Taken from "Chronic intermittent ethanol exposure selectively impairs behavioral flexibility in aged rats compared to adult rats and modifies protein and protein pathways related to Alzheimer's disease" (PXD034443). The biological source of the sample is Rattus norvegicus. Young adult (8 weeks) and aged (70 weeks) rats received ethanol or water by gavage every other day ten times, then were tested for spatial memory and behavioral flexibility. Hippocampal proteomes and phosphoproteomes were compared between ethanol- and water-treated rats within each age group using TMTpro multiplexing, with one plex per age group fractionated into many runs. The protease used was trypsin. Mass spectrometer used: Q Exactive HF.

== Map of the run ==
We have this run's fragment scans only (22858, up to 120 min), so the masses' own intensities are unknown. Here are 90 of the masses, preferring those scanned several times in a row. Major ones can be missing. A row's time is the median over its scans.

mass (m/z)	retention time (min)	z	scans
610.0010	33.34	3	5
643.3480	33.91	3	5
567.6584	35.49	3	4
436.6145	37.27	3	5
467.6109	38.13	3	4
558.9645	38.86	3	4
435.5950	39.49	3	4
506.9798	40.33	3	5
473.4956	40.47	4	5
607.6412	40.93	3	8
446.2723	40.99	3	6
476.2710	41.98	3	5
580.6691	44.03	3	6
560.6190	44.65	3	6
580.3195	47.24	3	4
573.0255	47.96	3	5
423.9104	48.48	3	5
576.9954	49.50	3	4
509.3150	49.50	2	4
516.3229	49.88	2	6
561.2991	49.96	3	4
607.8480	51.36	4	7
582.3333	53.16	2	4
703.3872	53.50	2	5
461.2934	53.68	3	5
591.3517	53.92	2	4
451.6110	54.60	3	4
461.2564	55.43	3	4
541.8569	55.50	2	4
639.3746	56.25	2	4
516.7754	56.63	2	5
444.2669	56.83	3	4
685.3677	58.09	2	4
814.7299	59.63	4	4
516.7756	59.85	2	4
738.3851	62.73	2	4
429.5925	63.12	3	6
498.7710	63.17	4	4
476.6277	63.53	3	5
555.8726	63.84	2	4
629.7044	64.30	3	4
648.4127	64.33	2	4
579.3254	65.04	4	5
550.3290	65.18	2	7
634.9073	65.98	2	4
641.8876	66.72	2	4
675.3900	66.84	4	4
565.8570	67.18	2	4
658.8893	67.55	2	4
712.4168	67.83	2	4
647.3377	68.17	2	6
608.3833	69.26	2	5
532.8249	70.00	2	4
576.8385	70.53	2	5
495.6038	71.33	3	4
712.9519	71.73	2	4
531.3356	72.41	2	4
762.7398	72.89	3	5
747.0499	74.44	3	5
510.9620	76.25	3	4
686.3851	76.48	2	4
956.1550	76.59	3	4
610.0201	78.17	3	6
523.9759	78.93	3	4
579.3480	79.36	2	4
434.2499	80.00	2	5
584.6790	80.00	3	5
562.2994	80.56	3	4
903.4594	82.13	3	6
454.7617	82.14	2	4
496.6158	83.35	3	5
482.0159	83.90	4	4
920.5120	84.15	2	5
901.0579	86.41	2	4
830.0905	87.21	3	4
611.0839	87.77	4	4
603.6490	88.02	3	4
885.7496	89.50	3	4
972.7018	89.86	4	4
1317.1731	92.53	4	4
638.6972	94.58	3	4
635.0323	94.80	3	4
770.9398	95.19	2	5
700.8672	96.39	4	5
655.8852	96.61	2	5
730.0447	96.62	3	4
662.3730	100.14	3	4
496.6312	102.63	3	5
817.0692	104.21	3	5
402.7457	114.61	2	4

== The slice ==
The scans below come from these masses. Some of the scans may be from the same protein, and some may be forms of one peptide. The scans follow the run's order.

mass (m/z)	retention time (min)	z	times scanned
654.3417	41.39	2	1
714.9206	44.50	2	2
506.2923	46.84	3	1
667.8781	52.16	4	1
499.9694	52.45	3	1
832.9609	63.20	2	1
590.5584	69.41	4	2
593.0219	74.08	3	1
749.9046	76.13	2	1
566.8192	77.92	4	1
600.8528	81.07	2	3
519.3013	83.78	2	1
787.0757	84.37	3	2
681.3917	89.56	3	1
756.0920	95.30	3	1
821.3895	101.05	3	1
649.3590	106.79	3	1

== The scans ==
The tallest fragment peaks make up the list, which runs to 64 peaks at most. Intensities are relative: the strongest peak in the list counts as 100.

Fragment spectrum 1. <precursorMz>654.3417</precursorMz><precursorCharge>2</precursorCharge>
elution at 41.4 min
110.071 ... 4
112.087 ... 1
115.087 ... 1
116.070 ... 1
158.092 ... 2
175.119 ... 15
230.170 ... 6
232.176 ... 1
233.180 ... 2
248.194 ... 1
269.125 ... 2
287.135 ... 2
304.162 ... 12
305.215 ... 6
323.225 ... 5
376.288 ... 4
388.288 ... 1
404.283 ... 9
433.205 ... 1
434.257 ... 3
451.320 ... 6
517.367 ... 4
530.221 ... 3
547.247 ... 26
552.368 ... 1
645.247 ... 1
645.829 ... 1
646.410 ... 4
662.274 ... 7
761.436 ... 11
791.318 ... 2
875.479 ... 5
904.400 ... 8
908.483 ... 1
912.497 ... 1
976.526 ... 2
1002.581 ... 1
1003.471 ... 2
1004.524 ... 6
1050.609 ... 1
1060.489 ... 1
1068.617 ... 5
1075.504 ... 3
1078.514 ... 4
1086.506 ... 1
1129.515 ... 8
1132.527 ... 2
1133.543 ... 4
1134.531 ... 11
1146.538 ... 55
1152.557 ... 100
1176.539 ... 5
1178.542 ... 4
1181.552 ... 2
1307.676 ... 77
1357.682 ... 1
Peak assignments: R-NH3 immonium 112.087 | y1-NH3 158.092 | y1 175.119 | y2-NH3 287.135 | y2 304.162 | whole tag 305.215 | a1 376.288 | b1 404.283 | y3 433.205 | b2 517.367 | y4-NH3 530.221 | y4 547.247 | y5-NH3 645.247 | precursor-NH3^2 645.829 | b3 646.410 | y5 662.274 | b4 761.436 | y6 791.318 | b5 875.479 | y7 904.400 | a6 976.526 | b6 1004.524 | precursor 1307.676
Proposed peptides: {"[TMTpro]-VLEDNEER": 0.99}
Protein: Glutamate decarboxylase 2 (Gad2, Q05683)

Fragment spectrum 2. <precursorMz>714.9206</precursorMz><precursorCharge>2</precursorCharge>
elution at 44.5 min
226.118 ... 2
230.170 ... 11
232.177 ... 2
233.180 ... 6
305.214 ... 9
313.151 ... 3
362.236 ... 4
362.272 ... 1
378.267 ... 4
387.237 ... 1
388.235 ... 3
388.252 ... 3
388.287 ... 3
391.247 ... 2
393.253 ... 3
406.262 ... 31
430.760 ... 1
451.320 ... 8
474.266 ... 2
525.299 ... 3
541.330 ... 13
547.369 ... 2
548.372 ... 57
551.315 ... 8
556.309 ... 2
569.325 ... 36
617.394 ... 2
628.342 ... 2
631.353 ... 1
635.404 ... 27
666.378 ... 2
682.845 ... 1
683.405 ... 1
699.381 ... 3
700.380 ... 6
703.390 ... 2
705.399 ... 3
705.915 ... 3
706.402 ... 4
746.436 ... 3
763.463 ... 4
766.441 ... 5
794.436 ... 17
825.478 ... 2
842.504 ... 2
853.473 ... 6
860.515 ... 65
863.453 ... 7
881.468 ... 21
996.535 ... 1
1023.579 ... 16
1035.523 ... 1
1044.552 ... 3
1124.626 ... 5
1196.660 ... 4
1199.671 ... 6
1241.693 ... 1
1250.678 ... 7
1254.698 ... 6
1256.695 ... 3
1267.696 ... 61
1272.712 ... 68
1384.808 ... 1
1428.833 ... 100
Peak assignments: internal PQ 226.118 | whole tag 305.214 | internal PQS 313.151 | a1 378.267 | b1 406.262 | y5^2 430.760 | y1 451.320 | a2 541.330 | y2 548.372 | b2-H2O 551.315 | b2 569.325 | y3-H2O 617.394 | y3 635.404 | b3 666.378 | precursor-H2O^2 705.915 | precursor-NH3^2 706.402 | y4-NH3 746.436 | y4 763.463 | a4 766.441 | b4 794.436 | y5-H2O 842.504 | a5 853.473 | y5 860.515 | b5-H2O 863.453 | b5 881.468 | y6 1023.579 | precursor 1428.833
Proposed peptides: {"[TMTpro]-TYPQSPK[TMTpro]": 0.99}
Protein: MAP7 domain-containing protein 2 (Map7d2, D4A4L4)

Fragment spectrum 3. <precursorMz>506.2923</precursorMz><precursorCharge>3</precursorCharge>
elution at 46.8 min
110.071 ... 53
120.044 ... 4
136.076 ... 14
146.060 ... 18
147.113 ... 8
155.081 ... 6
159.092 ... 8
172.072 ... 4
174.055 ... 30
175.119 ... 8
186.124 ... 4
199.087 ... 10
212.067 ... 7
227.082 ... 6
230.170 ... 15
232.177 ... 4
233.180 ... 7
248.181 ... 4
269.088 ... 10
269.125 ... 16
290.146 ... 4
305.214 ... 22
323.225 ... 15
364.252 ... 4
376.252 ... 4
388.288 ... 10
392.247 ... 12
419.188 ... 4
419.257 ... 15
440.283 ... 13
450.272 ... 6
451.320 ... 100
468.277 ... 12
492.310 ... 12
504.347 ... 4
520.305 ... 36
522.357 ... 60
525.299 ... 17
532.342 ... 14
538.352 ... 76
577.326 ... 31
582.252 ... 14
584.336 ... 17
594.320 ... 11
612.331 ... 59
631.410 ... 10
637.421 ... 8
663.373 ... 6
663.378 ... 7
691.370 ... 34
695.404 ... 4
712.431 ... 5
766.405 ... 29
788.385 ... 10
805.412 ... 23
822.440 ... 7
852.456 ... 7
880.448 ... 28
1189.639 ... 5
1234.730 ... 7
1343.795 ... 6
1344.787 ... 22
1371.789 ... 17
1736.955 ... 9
Peak assignments: Y immonium 136.076 | internal PGN 269.125 | whole tag 305.214 | a1 440.283 | y1 451.320 | b1 468.277 | b2 525.299 | y2 538.352 | a3 584.336 | b3-H2O 594.320 | b3 612.331 | y3 637.421 | b4-H2O 691.370 | b5 766.405 | a6 852.456 | b6 880.448
Proposed peptides: {"[TMTpro]-YGSPGNVSK[TMTpro]": 0.99}
Protein: Importin 7 (Predicted), isoform CRA_c (Ipo7, A6I801)

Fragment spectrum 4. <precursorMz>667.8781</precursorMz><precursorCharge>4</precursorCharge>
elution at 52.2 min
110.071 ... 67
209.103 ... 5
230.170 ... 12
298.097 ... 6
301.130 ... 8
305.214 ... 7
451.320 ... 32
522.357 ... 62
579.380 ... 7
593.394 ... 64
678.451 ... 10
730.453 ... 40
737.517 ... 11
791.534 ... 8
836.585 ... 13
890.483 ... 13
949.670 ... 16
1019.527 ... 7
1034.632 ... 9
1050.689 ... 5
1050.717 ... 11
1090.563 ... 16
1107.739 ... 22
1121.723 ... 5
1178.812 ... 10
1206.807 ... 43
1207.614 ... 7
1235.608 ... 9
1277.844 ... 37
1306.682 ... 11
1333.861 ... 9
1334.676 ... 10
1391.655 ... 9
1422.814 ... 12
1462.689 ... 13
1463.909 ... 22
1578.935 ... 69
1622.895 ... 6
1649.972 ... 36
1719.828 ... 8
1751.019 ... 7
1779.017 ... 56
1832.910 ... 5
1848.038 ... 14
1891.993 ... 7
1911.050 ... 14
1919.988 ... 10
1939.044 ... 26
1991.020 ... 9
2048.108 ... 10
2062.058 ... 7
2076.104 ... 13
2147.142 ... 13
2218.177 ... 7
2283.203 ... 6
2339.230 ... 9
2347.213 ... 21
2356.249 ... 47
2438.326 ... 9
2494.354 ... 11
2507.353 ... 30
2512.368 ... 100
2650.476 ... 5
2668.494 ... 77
Peak assignments: H immonium 110.071 | internal HA 209.103 | internal C[Carbamidomethyl]H 298.097 | whole tag 305.214 | y1 451.320 | y2 522.357 | y3 593.394 | y4 730.453 | b1 737.517 | b2 836.585 | y5 890.483 | b3 949.670 | y6 1019.527 | b4 1050.717 | y7 1090.563 | b5 1107.739 | a6 1178.812 | b6 1206.807 | b7 1277.844 | y10 1391.655 | y11 1462.689 | b9 1463.909 | b10 1578.935 | b11 1649.972 | y14 1719.828 | a12 1751.019 | b12 1779.017 | y15 1832.910 | a13 1911.050 | b13 1939.044 | a14 2048.108 | b14 2076.104 | b15 2147.142 | b16 2218.177 | precursor 2668.494
Proposed peptides: {"[TMTpro]-K[TMTpro]VLTGVAGEDAEC[Carbamidomethyl]HAAK[TMTpro]": 0.99}
Protein: Importin 7 (Predicted), isoform CRA_c (Ipo7, A6I801)

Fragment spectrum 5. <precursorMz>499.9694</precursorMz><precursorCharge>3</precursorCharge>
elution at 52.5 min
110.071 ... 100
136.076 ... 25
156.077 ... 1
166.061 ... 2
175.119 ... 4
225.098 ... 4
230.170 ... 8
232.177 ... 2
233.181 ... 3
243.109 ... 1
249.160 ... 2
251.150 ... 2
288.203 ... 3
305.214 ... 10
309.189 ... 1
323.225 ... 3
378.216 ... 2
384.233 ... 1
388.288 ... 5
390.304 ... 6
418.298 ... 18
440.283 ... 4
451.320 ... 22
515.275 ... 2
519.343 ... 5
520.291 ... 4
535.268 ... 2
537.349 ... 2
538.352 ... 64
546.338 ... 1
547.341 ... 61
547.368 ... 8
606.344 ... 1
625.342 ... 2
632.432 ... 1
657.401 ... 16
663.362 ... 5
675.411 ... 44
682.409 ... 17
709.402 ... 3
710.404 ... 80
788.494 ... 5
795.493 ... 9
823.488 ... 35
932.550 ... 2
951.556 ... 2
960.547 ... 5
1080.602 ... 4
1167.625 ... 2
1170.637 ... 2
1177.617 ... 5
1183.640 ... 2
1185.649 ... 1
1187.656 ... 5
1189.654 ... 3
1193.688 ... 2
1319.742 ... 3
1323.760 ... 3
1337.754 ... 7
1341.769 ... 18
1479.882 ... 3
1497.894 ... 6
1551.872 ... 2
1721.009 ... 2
Peak assignments: H immonium 110.071 | Y immonium 136.076 | internal HS 225.098 | internal IH 251.150 | whole tag 305.214 | a1 390.304 | b1 418.298 | y1 451.320 | a2 519.343 | y2 538.352 | b2 547.341 | y3-H2O 657.401 | y3 675.411 | a3 682.409 | b3 710.404 | y4 788.494 | a4 795.493 | b4 823.488 | a5 932.550 | y5 951.556 | b5 960.547 | y6 1080.602 | precursor 1497.894
Proposed peptides: {"[TMTpro]-IEYIHSK[TMTpro]": 0.80, "[TMTpro]-IEYLHSK[TMTpro]": 0.15}
Protein: Casein kinase I isoform delta (Csnk1d, Q06486)

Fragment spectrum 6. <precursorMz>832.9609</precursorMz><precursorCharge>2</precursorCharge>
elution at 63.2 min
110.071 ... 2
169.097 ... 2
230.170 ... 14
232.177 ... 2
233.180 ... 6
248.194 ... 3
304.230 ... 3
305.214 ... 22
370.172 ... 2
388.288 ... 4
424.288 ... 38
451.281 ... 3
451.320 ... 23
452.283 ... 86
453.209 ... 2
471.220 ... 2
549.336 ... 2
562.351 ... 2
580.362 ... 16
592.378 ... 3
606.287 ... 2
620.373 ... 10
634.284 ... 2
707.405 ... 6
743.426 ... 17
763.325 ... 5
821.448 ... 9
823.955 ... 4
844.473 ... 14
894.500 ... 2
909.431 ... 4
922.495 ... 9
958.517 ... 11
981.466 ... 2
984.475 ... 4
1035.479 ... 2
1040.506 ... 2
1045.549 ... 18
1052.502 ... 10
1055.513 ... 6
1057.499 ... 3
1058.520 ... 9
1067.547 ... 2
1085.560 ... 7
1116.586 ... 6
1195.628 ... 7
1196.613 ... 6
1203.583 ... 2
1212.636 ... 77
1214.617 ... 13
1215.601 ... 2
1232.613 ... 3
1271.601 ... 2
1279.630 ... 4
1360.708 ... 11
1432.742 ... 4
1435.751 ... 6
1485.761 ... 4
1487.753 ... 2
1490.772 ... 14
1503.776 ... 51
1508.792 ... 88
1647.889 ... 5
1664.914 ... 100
Peak assignments: whole tag 305.214 | internal PASN 370.172 | a1 424.288 | y1 451.320 | b1 452.283 | internal PASNT 471.220 | b2 549.336 | y2-H2O 562.351 | y2 580.362 | a3 592.378 | b3 620.373 | internal PASNTY 634.284 | b4 707.405 | y3 743.426 | b5 821.448 | precursor-H2O^2 823.955 | y4 844.473 | a6 894.500 | b6 922.495 | y5 958.517 | y6 1045.549 | b7-H2O 1067.547 | b7 1085.560 | y7 1116.586 | y8-H2O 1195.628 | precursor 1664.914
Proposed peptides: {"[TMTpro]-FPASNTYEK[TMTpro]": 0.99}
Protein: Syntaphilin (Snph, B5DF41)

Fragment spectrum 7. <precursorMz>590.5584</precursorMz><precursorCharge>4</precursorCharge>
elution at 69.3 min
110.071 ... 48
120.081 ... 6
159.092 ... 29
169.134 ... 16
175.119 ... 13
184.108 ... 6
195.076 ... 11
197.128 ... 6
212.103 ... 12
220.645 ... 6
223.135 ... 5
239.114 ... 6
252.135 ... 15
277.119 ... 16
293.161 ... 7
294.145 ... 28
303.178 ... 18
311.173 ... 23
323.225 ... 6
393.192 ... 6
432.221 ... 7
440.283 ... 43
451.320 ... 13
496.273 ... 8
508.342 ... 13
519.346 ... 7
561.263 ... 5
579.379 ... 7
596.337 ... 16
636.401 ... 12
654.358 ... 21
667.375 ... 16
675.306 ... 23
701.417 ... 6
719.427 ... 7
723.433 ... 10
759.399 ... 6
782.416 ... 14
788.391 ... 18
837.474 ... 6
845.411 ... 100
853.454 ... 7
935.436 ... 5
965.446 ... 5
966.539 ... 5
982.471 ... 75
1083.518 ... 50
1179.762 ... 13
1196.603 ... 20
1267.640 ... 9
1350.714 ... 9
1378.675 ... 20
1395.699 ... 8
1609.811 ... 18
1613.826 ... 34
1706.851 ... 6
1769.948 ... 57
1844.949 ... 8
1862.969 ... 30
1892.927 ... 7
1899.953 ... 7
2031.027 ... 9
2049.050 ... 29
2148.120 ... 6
Peak assignments: H immonium 110.071 | W immonium 159.092 | internal PV-CO 169.134 | y1 175.119 | internal PV 197.128 | internal TH 239.114 | y2 303.178 | y3 432.221 | y4 561.263 | y5 675.306 | y6 788.391 | y7 845.411 | y8-NH3 965.446 | y8 982.471 | y9 1083.518 | y10 1196.603 | y11 1267.640 | y12-NH3 1378.675 | y12 1395.699
Proposed peptides: {"[TMTpro]-NPVWYQALTHGLNEEQR": 0.99}
Protein: Importin 7 (Predicted), isoform CRA_c (Ipo7, A6I801)

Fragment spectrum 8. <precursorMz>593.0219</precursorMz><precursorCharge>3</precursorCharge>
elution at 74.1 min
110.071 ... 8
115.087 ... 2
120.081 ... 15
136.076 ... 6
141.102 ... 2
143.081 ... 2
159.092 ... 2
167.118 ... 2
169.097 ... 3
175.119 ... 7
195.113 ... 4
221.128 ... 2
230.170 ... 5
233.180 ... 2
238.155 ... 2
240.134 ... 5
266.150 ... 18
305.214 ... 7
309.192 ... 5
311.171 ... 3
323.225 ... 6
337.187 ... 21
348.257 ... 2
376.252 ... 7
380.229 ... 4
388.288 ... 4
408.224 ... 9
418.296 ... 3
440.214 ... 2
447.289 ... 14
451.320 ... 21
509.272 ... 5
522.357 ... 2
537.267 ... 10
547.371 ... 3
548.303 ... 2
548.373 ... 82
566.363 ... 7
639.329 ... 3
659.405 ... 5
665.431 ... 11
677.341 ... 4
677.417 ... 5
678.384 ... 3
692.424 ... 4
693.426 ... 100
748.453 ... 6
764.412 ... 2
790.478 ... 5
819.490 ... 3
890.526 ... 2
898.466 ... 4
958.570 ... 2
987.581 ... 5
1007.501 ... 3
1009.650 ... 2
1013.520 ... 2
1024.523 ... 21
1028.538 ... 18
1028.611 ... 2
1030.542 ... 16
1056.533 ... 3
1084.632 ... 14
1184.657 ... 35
Peak assignments: internal AA-CO 115.087 | F immonium 120.081 | internal PA-CO 141.102 | internal AA 143.081 | internal PP-CO 167.118 | internal PA 169.097 | internal PP 195.113 | internal PAA 240.134 | internal PPA 266.150 | whole tag 305.214 | internal PAAA 311.171 | internal PPAA 337.187 | a1 348.257 | b1 376.252 | internal PPAAA 408.224 | internal PAAAE 440.214 | b2 447.289 | y1 451.320 | internal PPAAAE 537.267 | y2 548.373 | a3 566.363 | y3-H2O 659.405 | a4 665.431 | y3 677.417 | b4 693.426 | y4 748.453 | b5 790.478 | y5 819.490 | y6 890.526 | b7 958.570 | y7 987.581 | y8 1084.632
Proposed peptides: {"[TMTpro]-AAFVPPAAAEPK[TMTpro]": 0.99}
Protein: Proto-oncogene tyrosine-protein kinase Src (Src, Q9WUD9)

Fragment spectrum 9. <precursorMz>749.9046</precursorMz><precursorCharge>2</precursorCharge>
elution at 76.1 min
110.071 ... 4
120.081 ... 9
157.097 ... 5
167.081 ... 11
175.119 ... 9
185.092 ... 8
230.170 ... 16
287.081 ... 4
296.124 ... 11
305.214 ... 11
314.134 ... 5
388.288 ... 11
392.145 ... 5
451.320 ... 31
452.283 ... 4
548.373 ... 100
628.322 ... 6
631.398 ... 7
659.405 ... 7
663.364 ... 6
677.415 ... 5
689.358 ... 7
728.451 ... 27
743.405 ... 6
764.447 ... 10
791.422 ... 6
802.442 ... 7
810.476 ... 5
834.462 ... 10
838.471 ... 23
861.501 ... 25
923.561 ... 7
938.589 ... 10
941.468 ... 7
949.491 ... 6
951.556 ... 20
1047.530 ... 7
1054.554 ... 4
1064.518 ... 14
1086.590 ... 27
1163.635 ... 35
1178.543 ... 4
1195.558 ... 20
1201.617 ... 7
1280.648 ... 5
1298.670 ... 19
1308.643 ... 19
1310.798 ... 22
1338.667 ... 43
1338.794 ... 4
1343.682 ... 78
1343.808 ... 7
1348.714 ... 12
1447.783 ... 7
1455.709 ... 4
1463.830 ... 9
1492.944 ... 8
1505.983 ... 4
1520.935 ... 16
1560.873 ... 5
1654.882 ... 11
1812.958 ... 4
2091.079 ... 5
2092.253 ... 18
Peak assignments: F immonium 120.081 | y1 175.119 | whole tag 305.214 | b1 452.283 | b5 941.468 | y9 1047.530 | b6 1054.554
Proposed peptides: {"[TMTpro]-FLC[Carbamidomethyl]SELQAAR": 0.90}
Protein: Family with sequence similarity 98, member C (Fam98c, F1LQ27)

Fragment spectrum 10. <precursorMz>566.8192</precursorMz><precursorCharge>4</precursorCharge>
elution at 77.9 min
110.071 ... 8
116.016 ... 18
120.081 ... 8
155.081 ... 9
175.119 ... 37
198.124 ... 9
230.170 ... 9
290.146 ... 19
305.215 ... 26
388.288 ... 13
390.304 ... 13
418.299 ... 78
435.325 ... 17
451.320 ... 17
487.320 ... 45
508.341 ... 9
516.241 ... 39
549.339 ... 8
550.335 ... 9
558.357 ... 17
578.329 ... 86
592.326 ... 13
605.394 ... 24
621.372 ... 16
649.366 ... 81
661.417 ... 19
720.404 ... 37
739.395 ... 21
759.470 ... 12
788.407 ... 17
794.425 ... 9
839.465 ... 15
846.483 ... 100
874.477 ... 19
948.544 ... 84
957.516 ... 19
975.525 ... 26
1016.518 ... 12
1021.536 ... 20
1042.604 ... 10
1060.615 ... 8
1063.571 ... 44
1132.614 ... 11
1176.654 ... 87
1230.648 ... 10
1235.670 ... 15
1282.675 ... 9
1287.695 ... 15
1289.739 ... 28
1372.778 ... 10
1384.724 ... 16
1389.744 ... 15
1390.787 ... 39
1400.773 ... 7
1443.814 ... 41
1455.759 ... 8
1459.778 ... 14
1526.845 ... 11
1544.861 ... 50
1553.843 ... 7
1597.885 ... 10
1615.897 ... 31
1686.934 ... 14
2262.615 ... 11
Peak assignments: internal AT[Dehydrated] 155.081 | y1 175.119 | y2 290.146 | whole tag 305.215 | a1 390.304 | b1 418.299 | y4 516.241 | a2 550.335 | b2 578.329 | a3 621.372 | b3 649.366 | internal LDK[TMTpro] 661.417 | b4 720.404 | b6-H2O 874.477 | y5 948.544 | b7-H2O 957.516 | b7 975.525 | y6 1063.571 | y7 1176.654 | y8 1289.739 | y9 1372.778 | y10 1443.814 | y11-H2O 1526.845 | y11 1544.861 | y12-H2O 1597.885 | y12 1615.897 | y13 1686.934
Proposed peptides: {"[TMTpro]-LC[Carbamidomethyl]AATAT[Dehydrated]ILDK[TMTpro]PEDR": 0.45, "[TMTpro]-LC[Carbamidomethyl]AAT[Dehydrated]ATILDK[TMTpro]PEDR": 0.40}
Protein: D-dopachrome decarboxylase (Ddt, P80254)

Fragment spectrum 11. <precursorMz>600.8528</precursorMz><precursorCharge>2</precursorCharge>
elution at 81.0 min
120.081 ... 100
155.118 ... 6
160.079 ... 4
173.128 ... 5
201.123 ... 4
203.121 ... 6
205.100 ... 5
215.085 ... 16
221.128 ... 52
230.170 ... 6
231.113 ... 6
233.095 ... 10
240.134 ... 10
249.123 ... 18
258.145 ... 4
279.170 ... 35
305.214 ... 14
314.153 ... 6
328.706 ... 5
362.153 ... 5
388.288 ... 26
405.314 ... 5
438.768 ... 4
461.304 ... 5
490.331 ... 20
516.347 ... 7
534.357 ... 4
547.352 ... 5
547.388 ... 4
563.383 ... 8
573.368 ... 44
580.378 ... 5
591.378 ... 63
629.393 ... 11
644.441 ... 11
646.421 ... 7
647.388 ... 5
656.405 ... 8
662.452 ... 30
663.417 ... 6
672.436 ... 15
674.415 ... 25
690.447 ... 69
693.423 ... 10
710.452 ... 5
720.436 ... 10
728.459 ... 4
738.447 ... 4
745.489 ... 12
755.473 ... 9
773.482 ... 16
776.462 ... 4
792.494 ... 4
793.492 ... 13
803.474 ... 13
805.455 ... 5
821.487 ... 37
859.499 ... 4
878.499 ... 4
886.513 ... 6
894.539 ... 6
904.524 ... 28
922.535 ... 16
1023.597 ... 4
Peak assignments: F immonium 120.081 | internal TV-CO 173.128 | internal TV 201.123 | internal MT-CO 205.100 | internal MT-H2O 215.085 | internal TF-CO 221.128 | internal TF-H2O 231.113 | internal MT 233.095 | internal GTV-H2O 240.134 | internal TF 249.123 | internal GTV 258.145 | y2 279.170 | whole tag 305.214 | a1 405.314 | b2 490.331 | a3 563.383 | b3-H2O 573.368 | b3 591.378 | a4 662.452 | b4-H2O 672.436 | b4 690.447 | a5 793.492 | b5-H2O 803.474 | b5 821.487 | a6 894.539 | b6-H2O 904.524 | b6 922.535
Proposed peptides: {"K[TMTpro]GTVMTFL": 0.55}
Protein: D-dopachrome decarboxylase (Ddt, P80254), if the peptide is right

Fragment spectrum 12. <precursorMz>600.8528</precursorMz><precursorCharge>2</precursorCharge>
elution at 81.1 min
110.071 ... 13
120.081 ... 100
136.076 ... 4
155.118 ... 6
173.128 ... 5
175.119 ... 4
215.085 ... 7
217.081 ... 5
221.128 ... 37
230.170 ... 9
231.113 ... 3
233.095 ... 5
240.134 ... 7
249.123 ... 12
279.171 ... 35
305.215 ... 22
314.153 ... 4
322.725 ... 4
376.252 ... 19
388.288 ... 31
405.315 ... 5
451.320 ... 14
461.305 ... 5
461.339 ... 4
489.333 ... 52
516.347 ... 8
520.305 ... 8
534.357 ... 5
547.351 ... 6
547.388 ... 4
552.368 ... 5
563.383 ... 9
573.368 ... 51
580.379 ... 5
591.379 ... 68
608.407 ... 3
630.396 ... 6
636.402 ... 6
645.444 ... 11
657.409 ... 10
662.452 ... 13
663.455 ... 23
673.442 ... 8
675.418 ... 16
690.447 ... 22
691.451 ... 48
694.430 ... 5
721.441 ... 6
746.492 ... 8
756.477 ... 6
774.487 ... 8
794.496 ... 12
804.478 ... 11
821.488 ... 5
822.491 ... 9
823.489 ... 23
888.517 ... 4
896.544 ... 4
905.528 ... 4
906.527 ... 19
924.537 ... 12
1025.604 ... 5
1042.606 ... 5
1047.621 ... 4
Peak assignments: F immonium 120.081 | y2 279.171 | whole tag 305.215 | a1 405.315 | a3 563.383 | b3-H2O 573.368 | b3 591.379 | a4 662.452 | b4 690.447 | b5 821.488
Proposed peptides: {"K[TMTpro]GTVMTFL": 0.35}
Protein: D-dopachrome decarboxylase (Ddt, P80254), if the peptide is right

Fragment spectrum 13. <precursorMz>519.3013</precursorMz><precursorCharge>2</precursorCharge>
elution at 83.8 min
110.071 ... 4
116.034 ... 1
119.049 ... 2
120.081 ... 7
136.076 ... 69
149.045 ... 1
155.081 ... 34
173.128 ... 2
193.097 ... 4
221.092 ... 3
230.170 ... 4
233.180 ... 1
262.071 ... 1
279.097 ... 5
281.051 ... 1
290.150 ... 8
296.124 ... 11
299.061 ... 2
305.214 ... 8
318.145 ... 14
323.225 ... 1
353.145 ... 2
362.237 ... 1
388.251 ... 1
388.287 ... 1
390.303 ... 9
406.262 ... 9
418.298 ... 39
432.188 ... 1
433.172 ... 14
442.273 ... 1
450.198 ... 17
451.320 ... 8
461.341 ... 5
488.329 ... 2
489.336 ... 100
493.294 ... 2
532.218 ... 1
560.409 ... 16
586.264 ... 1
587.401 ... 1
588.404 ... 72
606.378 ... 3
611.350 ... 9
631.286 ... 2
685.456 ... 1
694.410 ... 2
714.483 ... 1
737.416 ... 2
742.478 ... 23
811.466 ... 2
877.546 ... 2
Peak assignments: y1-NH3 116.034 | Y immonium 136.076 | internal PG 155.081 | internal GY-CO 193.097 | internal GY 221.092 | y2-NH3 279.097 | y2 296.124 | whole tag 305.214 | internal PGY 318.145 | y3 353.145 | a1 390.303 | b1 418.298 | y4-H2O 432.188 | y4-NH3 433.172 | y4 450.198 | a2 461.341 | b2 489.336 | a3 560.409 | b3 588.404 | b4 685.456 | a5 714.483 | b5 742.478
Proposed peptides: {"[TMTpro]-LAVPGYN": 0.99}
Protein: Cytochrome c oxidase copper chaperone COX11 (Cox11, D3ZNJ0)

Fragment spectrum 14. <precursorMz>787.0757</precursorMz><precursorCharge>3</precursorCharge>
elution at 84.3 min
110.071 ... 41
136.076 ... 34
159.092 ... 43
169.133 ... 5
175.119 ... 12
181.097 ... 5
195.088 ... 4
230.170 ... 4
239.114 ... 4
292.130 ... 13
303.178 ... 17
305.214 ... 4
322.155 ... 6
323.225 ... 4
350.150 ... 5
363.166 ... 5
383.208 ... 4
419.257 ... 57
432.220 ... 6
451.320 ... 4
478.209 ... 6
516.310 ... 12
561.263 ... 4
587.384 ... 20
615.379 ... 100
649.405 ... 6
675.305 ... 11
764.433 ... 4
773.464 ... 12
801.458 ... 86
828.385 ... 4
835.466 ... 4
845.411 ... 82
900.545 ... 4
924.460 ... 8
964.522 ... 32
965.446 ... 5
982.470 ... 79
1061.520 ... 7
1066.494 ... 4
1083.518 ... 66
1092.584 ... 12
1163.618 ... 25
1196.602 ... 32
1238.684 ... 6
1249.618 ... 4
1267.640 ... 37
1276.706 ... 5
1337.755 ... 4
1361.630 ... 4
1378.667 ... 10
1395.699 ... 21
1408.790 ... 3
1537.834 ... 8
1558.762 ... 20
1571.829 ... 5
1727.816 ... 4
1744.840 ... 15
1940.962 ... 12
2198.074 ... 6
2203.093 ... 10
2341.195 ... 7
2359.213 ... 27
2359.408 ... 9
The same neutral mass as scan 7, in a different charge state, but 15 min later. Recurring here: scan 7's y4, y5, y7, y8, y9, y10, y11 and y12.
Peak assignments: H immonium 110.071 | Y immonium 136.076 | W immonium 159.092 | y1 175.119 | internal HG 195.088 | internal TH 239.114 | internal YQ 292.130 | y2 303.178 | whole tag 305.214 | internal WY-CO 322.155 | internal WY 350.150 | internal YQA 363.166 | internal PVW 383.208 | b1 419.257 | y3 432.220 | internal WYQ 478.209 | b2 516.310 | y4 561.263 | a3 587.384 | b3 615.379 | y5 675.305 | a4 773.464 | b4 801.458 | y7-NH3 828.385 | y7 845.411 | b5 964.522 | y8-NH3 965.446 | y8 982.470 | y9-NH3 1066.494 | y9 1083.518 | b6 1092.584 | b7 1163.618 | y10 1196.602 | y11-H2O 1249.618 | y11 1267.640 | b8 1276.706 | y12-NH3 1378.667 | y12 1395.699 | y13 1558.762 | b11 1571.829 | y14-NH3 1727.816 | y14 1744.840 | y16 1940.962 | precursor 2359.213
Proposed peptides: {"[TMTpro]-NPVWYQALTHGLNEEQR": 0.99}
Protein: Importin 7 (Predicted), isoform CRA_c (Ipo7, A6I801)

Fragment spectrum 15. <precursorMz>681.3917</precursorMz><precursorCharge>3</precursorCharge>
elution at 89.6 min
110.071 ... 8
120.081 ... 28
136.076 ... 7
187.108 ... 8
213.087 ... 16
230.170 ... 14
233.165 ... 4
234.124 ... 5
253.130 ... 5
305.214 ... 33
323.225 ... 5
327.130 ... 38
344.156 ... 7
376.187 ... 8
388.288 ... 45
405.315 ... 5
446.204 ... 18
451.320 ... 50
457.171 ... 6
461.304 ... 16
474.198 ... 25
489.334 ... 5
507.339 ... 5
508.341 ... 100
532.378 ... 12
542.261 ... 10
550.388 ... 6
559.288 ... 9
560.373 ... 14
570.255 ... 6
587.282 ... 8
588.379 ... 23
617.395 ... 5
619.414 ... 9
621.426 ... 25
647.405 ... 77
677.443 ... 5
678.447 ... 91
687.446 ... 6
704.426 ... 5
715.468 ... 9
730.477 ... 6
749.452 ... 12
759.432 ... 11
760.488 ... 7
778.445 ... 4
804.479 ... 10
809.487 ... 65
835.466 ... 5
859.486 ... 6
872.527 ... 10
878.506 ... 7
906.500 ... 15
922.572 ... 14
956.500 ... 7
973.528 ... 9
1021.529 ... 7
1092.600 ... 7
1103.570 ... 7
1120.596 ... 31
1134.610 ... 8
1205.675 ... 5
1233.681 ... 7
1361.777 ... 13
Peak assignments: F immonium 120.081 | a2 187.108 | internal PD 213.087 | whole tag 305.214 | internal PDN 327.130 | y1 451.320 | internal PDNF 474.198 | y2 508.341 | internal VK[TMTpro] 532.378 | internal PDNFL 587.282 | a3 619.414 | y3 621.426 | b3 647.405 | y4 678.447 | internal K[TMTpro]PDN 759.432 | y5 809.487 | b5 859.486 | y6 922.572 | b6-NH3 956.500 | b6 973.528 | a7 1092.600 | b7-NH3 1103.570 | b7 1120.596 | b8 1233.681
Proposed peptides: {"DVK[TMTpro]PDNFLMGLGK[TMTpro]": 0.99}
Protein: Casein kinase I isoform delta (Csnk1d, Q06486)

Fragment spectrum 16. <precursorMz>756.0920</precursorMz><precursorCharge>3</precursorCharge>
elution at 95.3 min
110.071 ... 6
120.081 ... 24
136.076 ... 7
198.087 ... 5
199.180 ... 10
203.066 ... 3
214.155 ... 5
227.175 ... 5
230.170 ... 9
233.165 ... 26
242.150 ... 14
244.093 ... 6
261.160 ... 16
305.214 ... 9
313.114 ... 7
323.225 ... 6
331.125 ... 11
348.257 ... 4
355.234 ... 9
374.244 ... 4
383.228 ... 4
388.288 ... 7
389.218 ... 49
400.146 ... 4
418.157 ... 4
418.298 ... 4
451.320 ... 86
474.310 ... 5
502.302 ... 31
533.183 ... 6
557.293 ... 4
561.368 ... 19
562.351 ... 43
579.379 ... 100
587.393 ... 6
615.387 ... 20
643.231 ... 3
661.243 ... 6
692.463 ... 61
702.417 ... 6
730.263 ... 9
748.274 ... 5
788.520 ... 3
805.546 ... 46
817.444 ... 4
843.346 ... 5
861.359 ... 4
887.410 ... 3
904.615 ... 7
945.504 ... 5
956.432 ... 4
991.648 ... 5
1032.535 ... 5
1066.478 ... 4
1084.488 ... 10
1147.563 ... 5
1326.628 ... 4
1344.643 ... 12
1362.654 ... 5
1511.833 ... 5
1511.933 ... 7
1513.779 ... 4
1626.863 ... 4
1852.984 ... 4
Peak assignments: F immonium 120.081 | internal LL-CO 199.180 | internal SD 203.066 | internal IQ-CO 214.155 | internal LL 227.175 | a2 233.165 | internal IQ 242.150 | internal DQ 244.093 | b2 261.160 | whole tag 305.214 | internal SDQ-H2O 313.114 | internal SDQ 331.125 | internal IQL 355.234 | b3 389.218 | internal SDQS 418.157 | y1 451.320 | a4 474.310 | b4 502.302 | y2-H2O 561.368 | y2-NH3 562.351 | y2 579.379 | a5 587.393 | b5 615.387 | y3 692.463 | b6 702.417 | y4-NH3 788.520 | y4 805.546 | b7 817.444 | y5 904.615 | b8 945.504 | y6 991.648 | b9 1032.535 | b10 1147.563 | b12-H2O 1344.643 | b12 1362.654
Proposed peptides: {"FIQLLSDQSDQSVLIQK[TMTpro]": 0.99}
Protein: Importin 7 (Predicted), isoform CRA_c (Ipo7, A6I801)

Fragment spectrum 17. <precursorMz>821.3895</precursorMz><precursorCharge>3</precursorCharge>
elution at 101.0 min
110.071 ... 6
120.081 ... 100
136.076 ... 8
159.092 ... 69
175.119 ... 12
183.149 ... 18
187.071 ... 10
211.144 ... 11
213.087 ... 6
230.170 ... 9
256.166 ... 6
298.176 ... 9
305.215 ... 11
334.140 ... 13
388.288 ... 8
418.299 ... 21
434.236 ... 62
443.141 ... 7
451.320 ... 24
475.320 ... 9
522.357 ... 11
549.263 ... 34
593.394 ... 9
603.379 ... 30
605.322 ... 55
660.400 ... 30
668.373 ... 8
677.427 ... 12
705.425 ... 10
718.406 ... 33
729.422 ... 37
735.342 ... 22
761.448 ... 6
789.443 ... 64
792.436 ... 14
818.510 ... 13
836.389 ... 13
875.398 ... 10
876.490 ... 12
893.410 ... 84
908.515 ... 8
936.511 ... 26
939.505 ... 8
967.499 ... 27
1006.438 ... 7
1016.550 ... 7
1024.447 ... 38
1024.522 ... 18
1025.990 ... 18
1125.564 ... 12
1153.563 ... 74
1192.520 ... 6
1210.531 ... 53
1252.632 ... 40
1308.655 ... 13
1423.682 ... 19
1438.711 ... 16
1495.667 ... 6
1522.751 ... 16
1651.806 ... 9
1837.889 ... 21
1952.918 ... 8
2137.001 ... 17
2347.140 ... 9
Peak assignments: F immonium 120.081 | W immonium 159.092 | y1 175.119 | internal GE 187.071 | whole tag 305.215 | internal FGE 334.140 | b1 418.299 | y4 434.236 | b2 475.320 | y5 549.263 | b3 603.379 | b4 660.400 | y6 735.342 | y7 836.389 | y8-H2O 875.398 | y8 893.410 | a6 939.505 | b6 967.499 | y9-H2O 1006.438 | y9 1024.447 | b7 1024.522 | a8 1125.564 | b8 1153.563 | y10-H2O 1192.520 | y10 1210.531 | b9 1252.632 | b10 1438.711 | y13 1495.667
Proposed peptides: {"[TMTpro]-LGQGC[Carbamidomethyl]FGEVWMGTWN[Deamidated]GTTR": 0.99}
Protein: Proto-oncogene tyrosine-protein kinase Src (Src, Q9WUD9)

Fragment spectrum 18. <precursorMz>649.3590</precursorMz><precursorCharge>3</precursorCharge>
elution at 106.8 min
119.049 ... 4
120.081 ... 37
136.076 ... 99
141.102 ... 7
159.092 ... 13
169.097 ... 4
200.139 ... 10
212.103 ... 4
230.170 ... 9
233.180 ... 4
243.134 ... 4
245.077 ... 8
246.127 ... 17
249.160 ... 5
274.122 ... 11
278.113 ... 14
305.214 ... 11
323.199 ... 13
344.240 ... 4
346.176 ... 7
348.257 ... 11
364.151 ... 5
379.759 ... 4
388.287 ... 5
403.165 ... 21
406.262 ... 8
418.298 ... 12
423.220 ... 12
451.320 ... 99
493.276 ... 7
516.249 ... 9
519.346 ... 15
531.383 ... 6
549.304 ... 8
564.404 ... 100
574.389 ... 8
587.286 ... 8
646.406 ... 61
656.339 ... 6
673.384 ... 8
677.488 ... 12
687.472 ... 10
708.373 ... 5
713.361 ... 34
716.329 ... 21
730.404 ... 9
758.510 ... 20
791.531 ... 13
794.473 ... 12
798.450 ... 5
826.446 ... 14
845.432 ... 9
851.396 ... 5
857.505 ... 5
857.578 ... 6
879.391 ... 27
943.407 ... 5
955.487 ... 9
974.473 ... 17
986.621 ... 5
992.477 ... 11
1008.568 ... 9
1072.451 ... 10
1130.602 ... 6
Peak assignments: Y immonium 136.076 | internal LE 243.134 | a2 246.127 | b2 274.122 | internal YN 278.113 | whole tag 305.214 | internal AEY 364.151 | b3 403.165 | y1 451.320 | b4 516.249 | y2 564.404 | b5 587.286 | y3 677.488 | b6 716.329 | y4 791.531 | a7 851.396 | b7 879.391 | b8-H2O 974.473 | b8 992.477
Proposed peptides: {"C[Carbamidomethyl]LELAEYLYNIIK[TMTpro]": 0.99}
Protein: Glutamate decarboxylase 2 (Gad2, Q05683)

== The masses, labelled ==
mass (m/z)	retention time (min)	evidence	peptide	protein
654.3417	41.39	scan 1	[TMTpro]-VLEDNEER	Gad2
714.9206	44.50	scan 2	[TMTpro]-TYPQSPK[TMTpro]	Map7d2
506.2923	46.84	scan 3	[TMTpro]-YGSPGNVSK[TMTpro]	Ipo7
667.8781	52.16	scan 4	[TMTpro]-K[TMTpro]VLTGVAGEDAEC[Carbamidomethyl]HAAK[TMTpro]	Ipo7
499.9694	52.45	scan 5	[TMTpro]-IEYIHSK[TMTpro] (I or L uncertain)	Csnk1d
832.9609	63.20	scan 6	[TMTpro]-FPASNTYEK[TMTpro]	Snph
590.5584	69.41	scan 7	[TMTpro]-NPVWYQALTHGLNEEQR	Ipo7
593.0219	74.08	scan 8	[TMTpro]-AAFVPPAAAEPK[TMTpro]	Src
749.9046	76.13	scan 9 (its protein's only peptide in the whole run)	[TMTpro]-FLC[Carbamidomethyl]SELQAAR	Fam98c (rests on one peptide)
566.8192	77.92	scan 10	[TMTpro]-LC[Carbamidomethyl]AATAT[Dehydrated]ILDK[TMTpro]PEDR (site uncertain)	Ddt
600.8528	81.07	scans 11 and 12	K[TMTpro]GTVMTFL (uncertain)	Ddt, if the peptide is right
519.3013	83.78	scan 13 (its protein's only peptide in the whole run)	[TMTpro]-LAVPGYN	Cox11 (rests on one peptide)
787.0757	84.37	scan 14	[TMTpro]-NPVWYQALTHGLNEEQR	Ipo7
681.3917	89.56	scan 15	DVK[TMTpro]PDNFLMGLGK[TMTpro]	Csnk1d
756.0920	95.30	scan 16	FIQLLSDQSDQSVLIQK[TMTpro]	Ipo7
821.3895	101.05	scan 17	[TMTpro]-LGQGC[Carbamidomethyl]FGEVWMGTWN[Deamidated]GTTR	Src
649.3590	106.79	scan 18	C[Carbamidomethyl]LELAEYLYNIIK[TMTpro]	Gad2

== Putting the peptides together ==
- Scans 1 and 18: 2 peptides of Glutamate decarboxylase 2 (Gad2, Q05683). These scans cover residues 474-486 and 515-522 of its 585 residues.
- Scans 3, 4, 7, 14 and 16: 4 peptides of Importin 7 (Predicted), isoform CRA_c (Ipo7, A6I801). These scans cover residues 185-201, 275-283, 724-740 and 973-989 of its 1038 residues.
- Scans 5 and 15: 2 peptides of Casein kinase I isoform delta (Csnk1d, Q06486). These scans cover residues 116-122 and 128-140 of its 415 residues.
- Scans 8 and 17: 2 peptides of Proto-oncogene tyrosine-protein kinase Src (Src, Q9WUD9). These scans cover residues 51-62 and 276-294 of its 536 residues.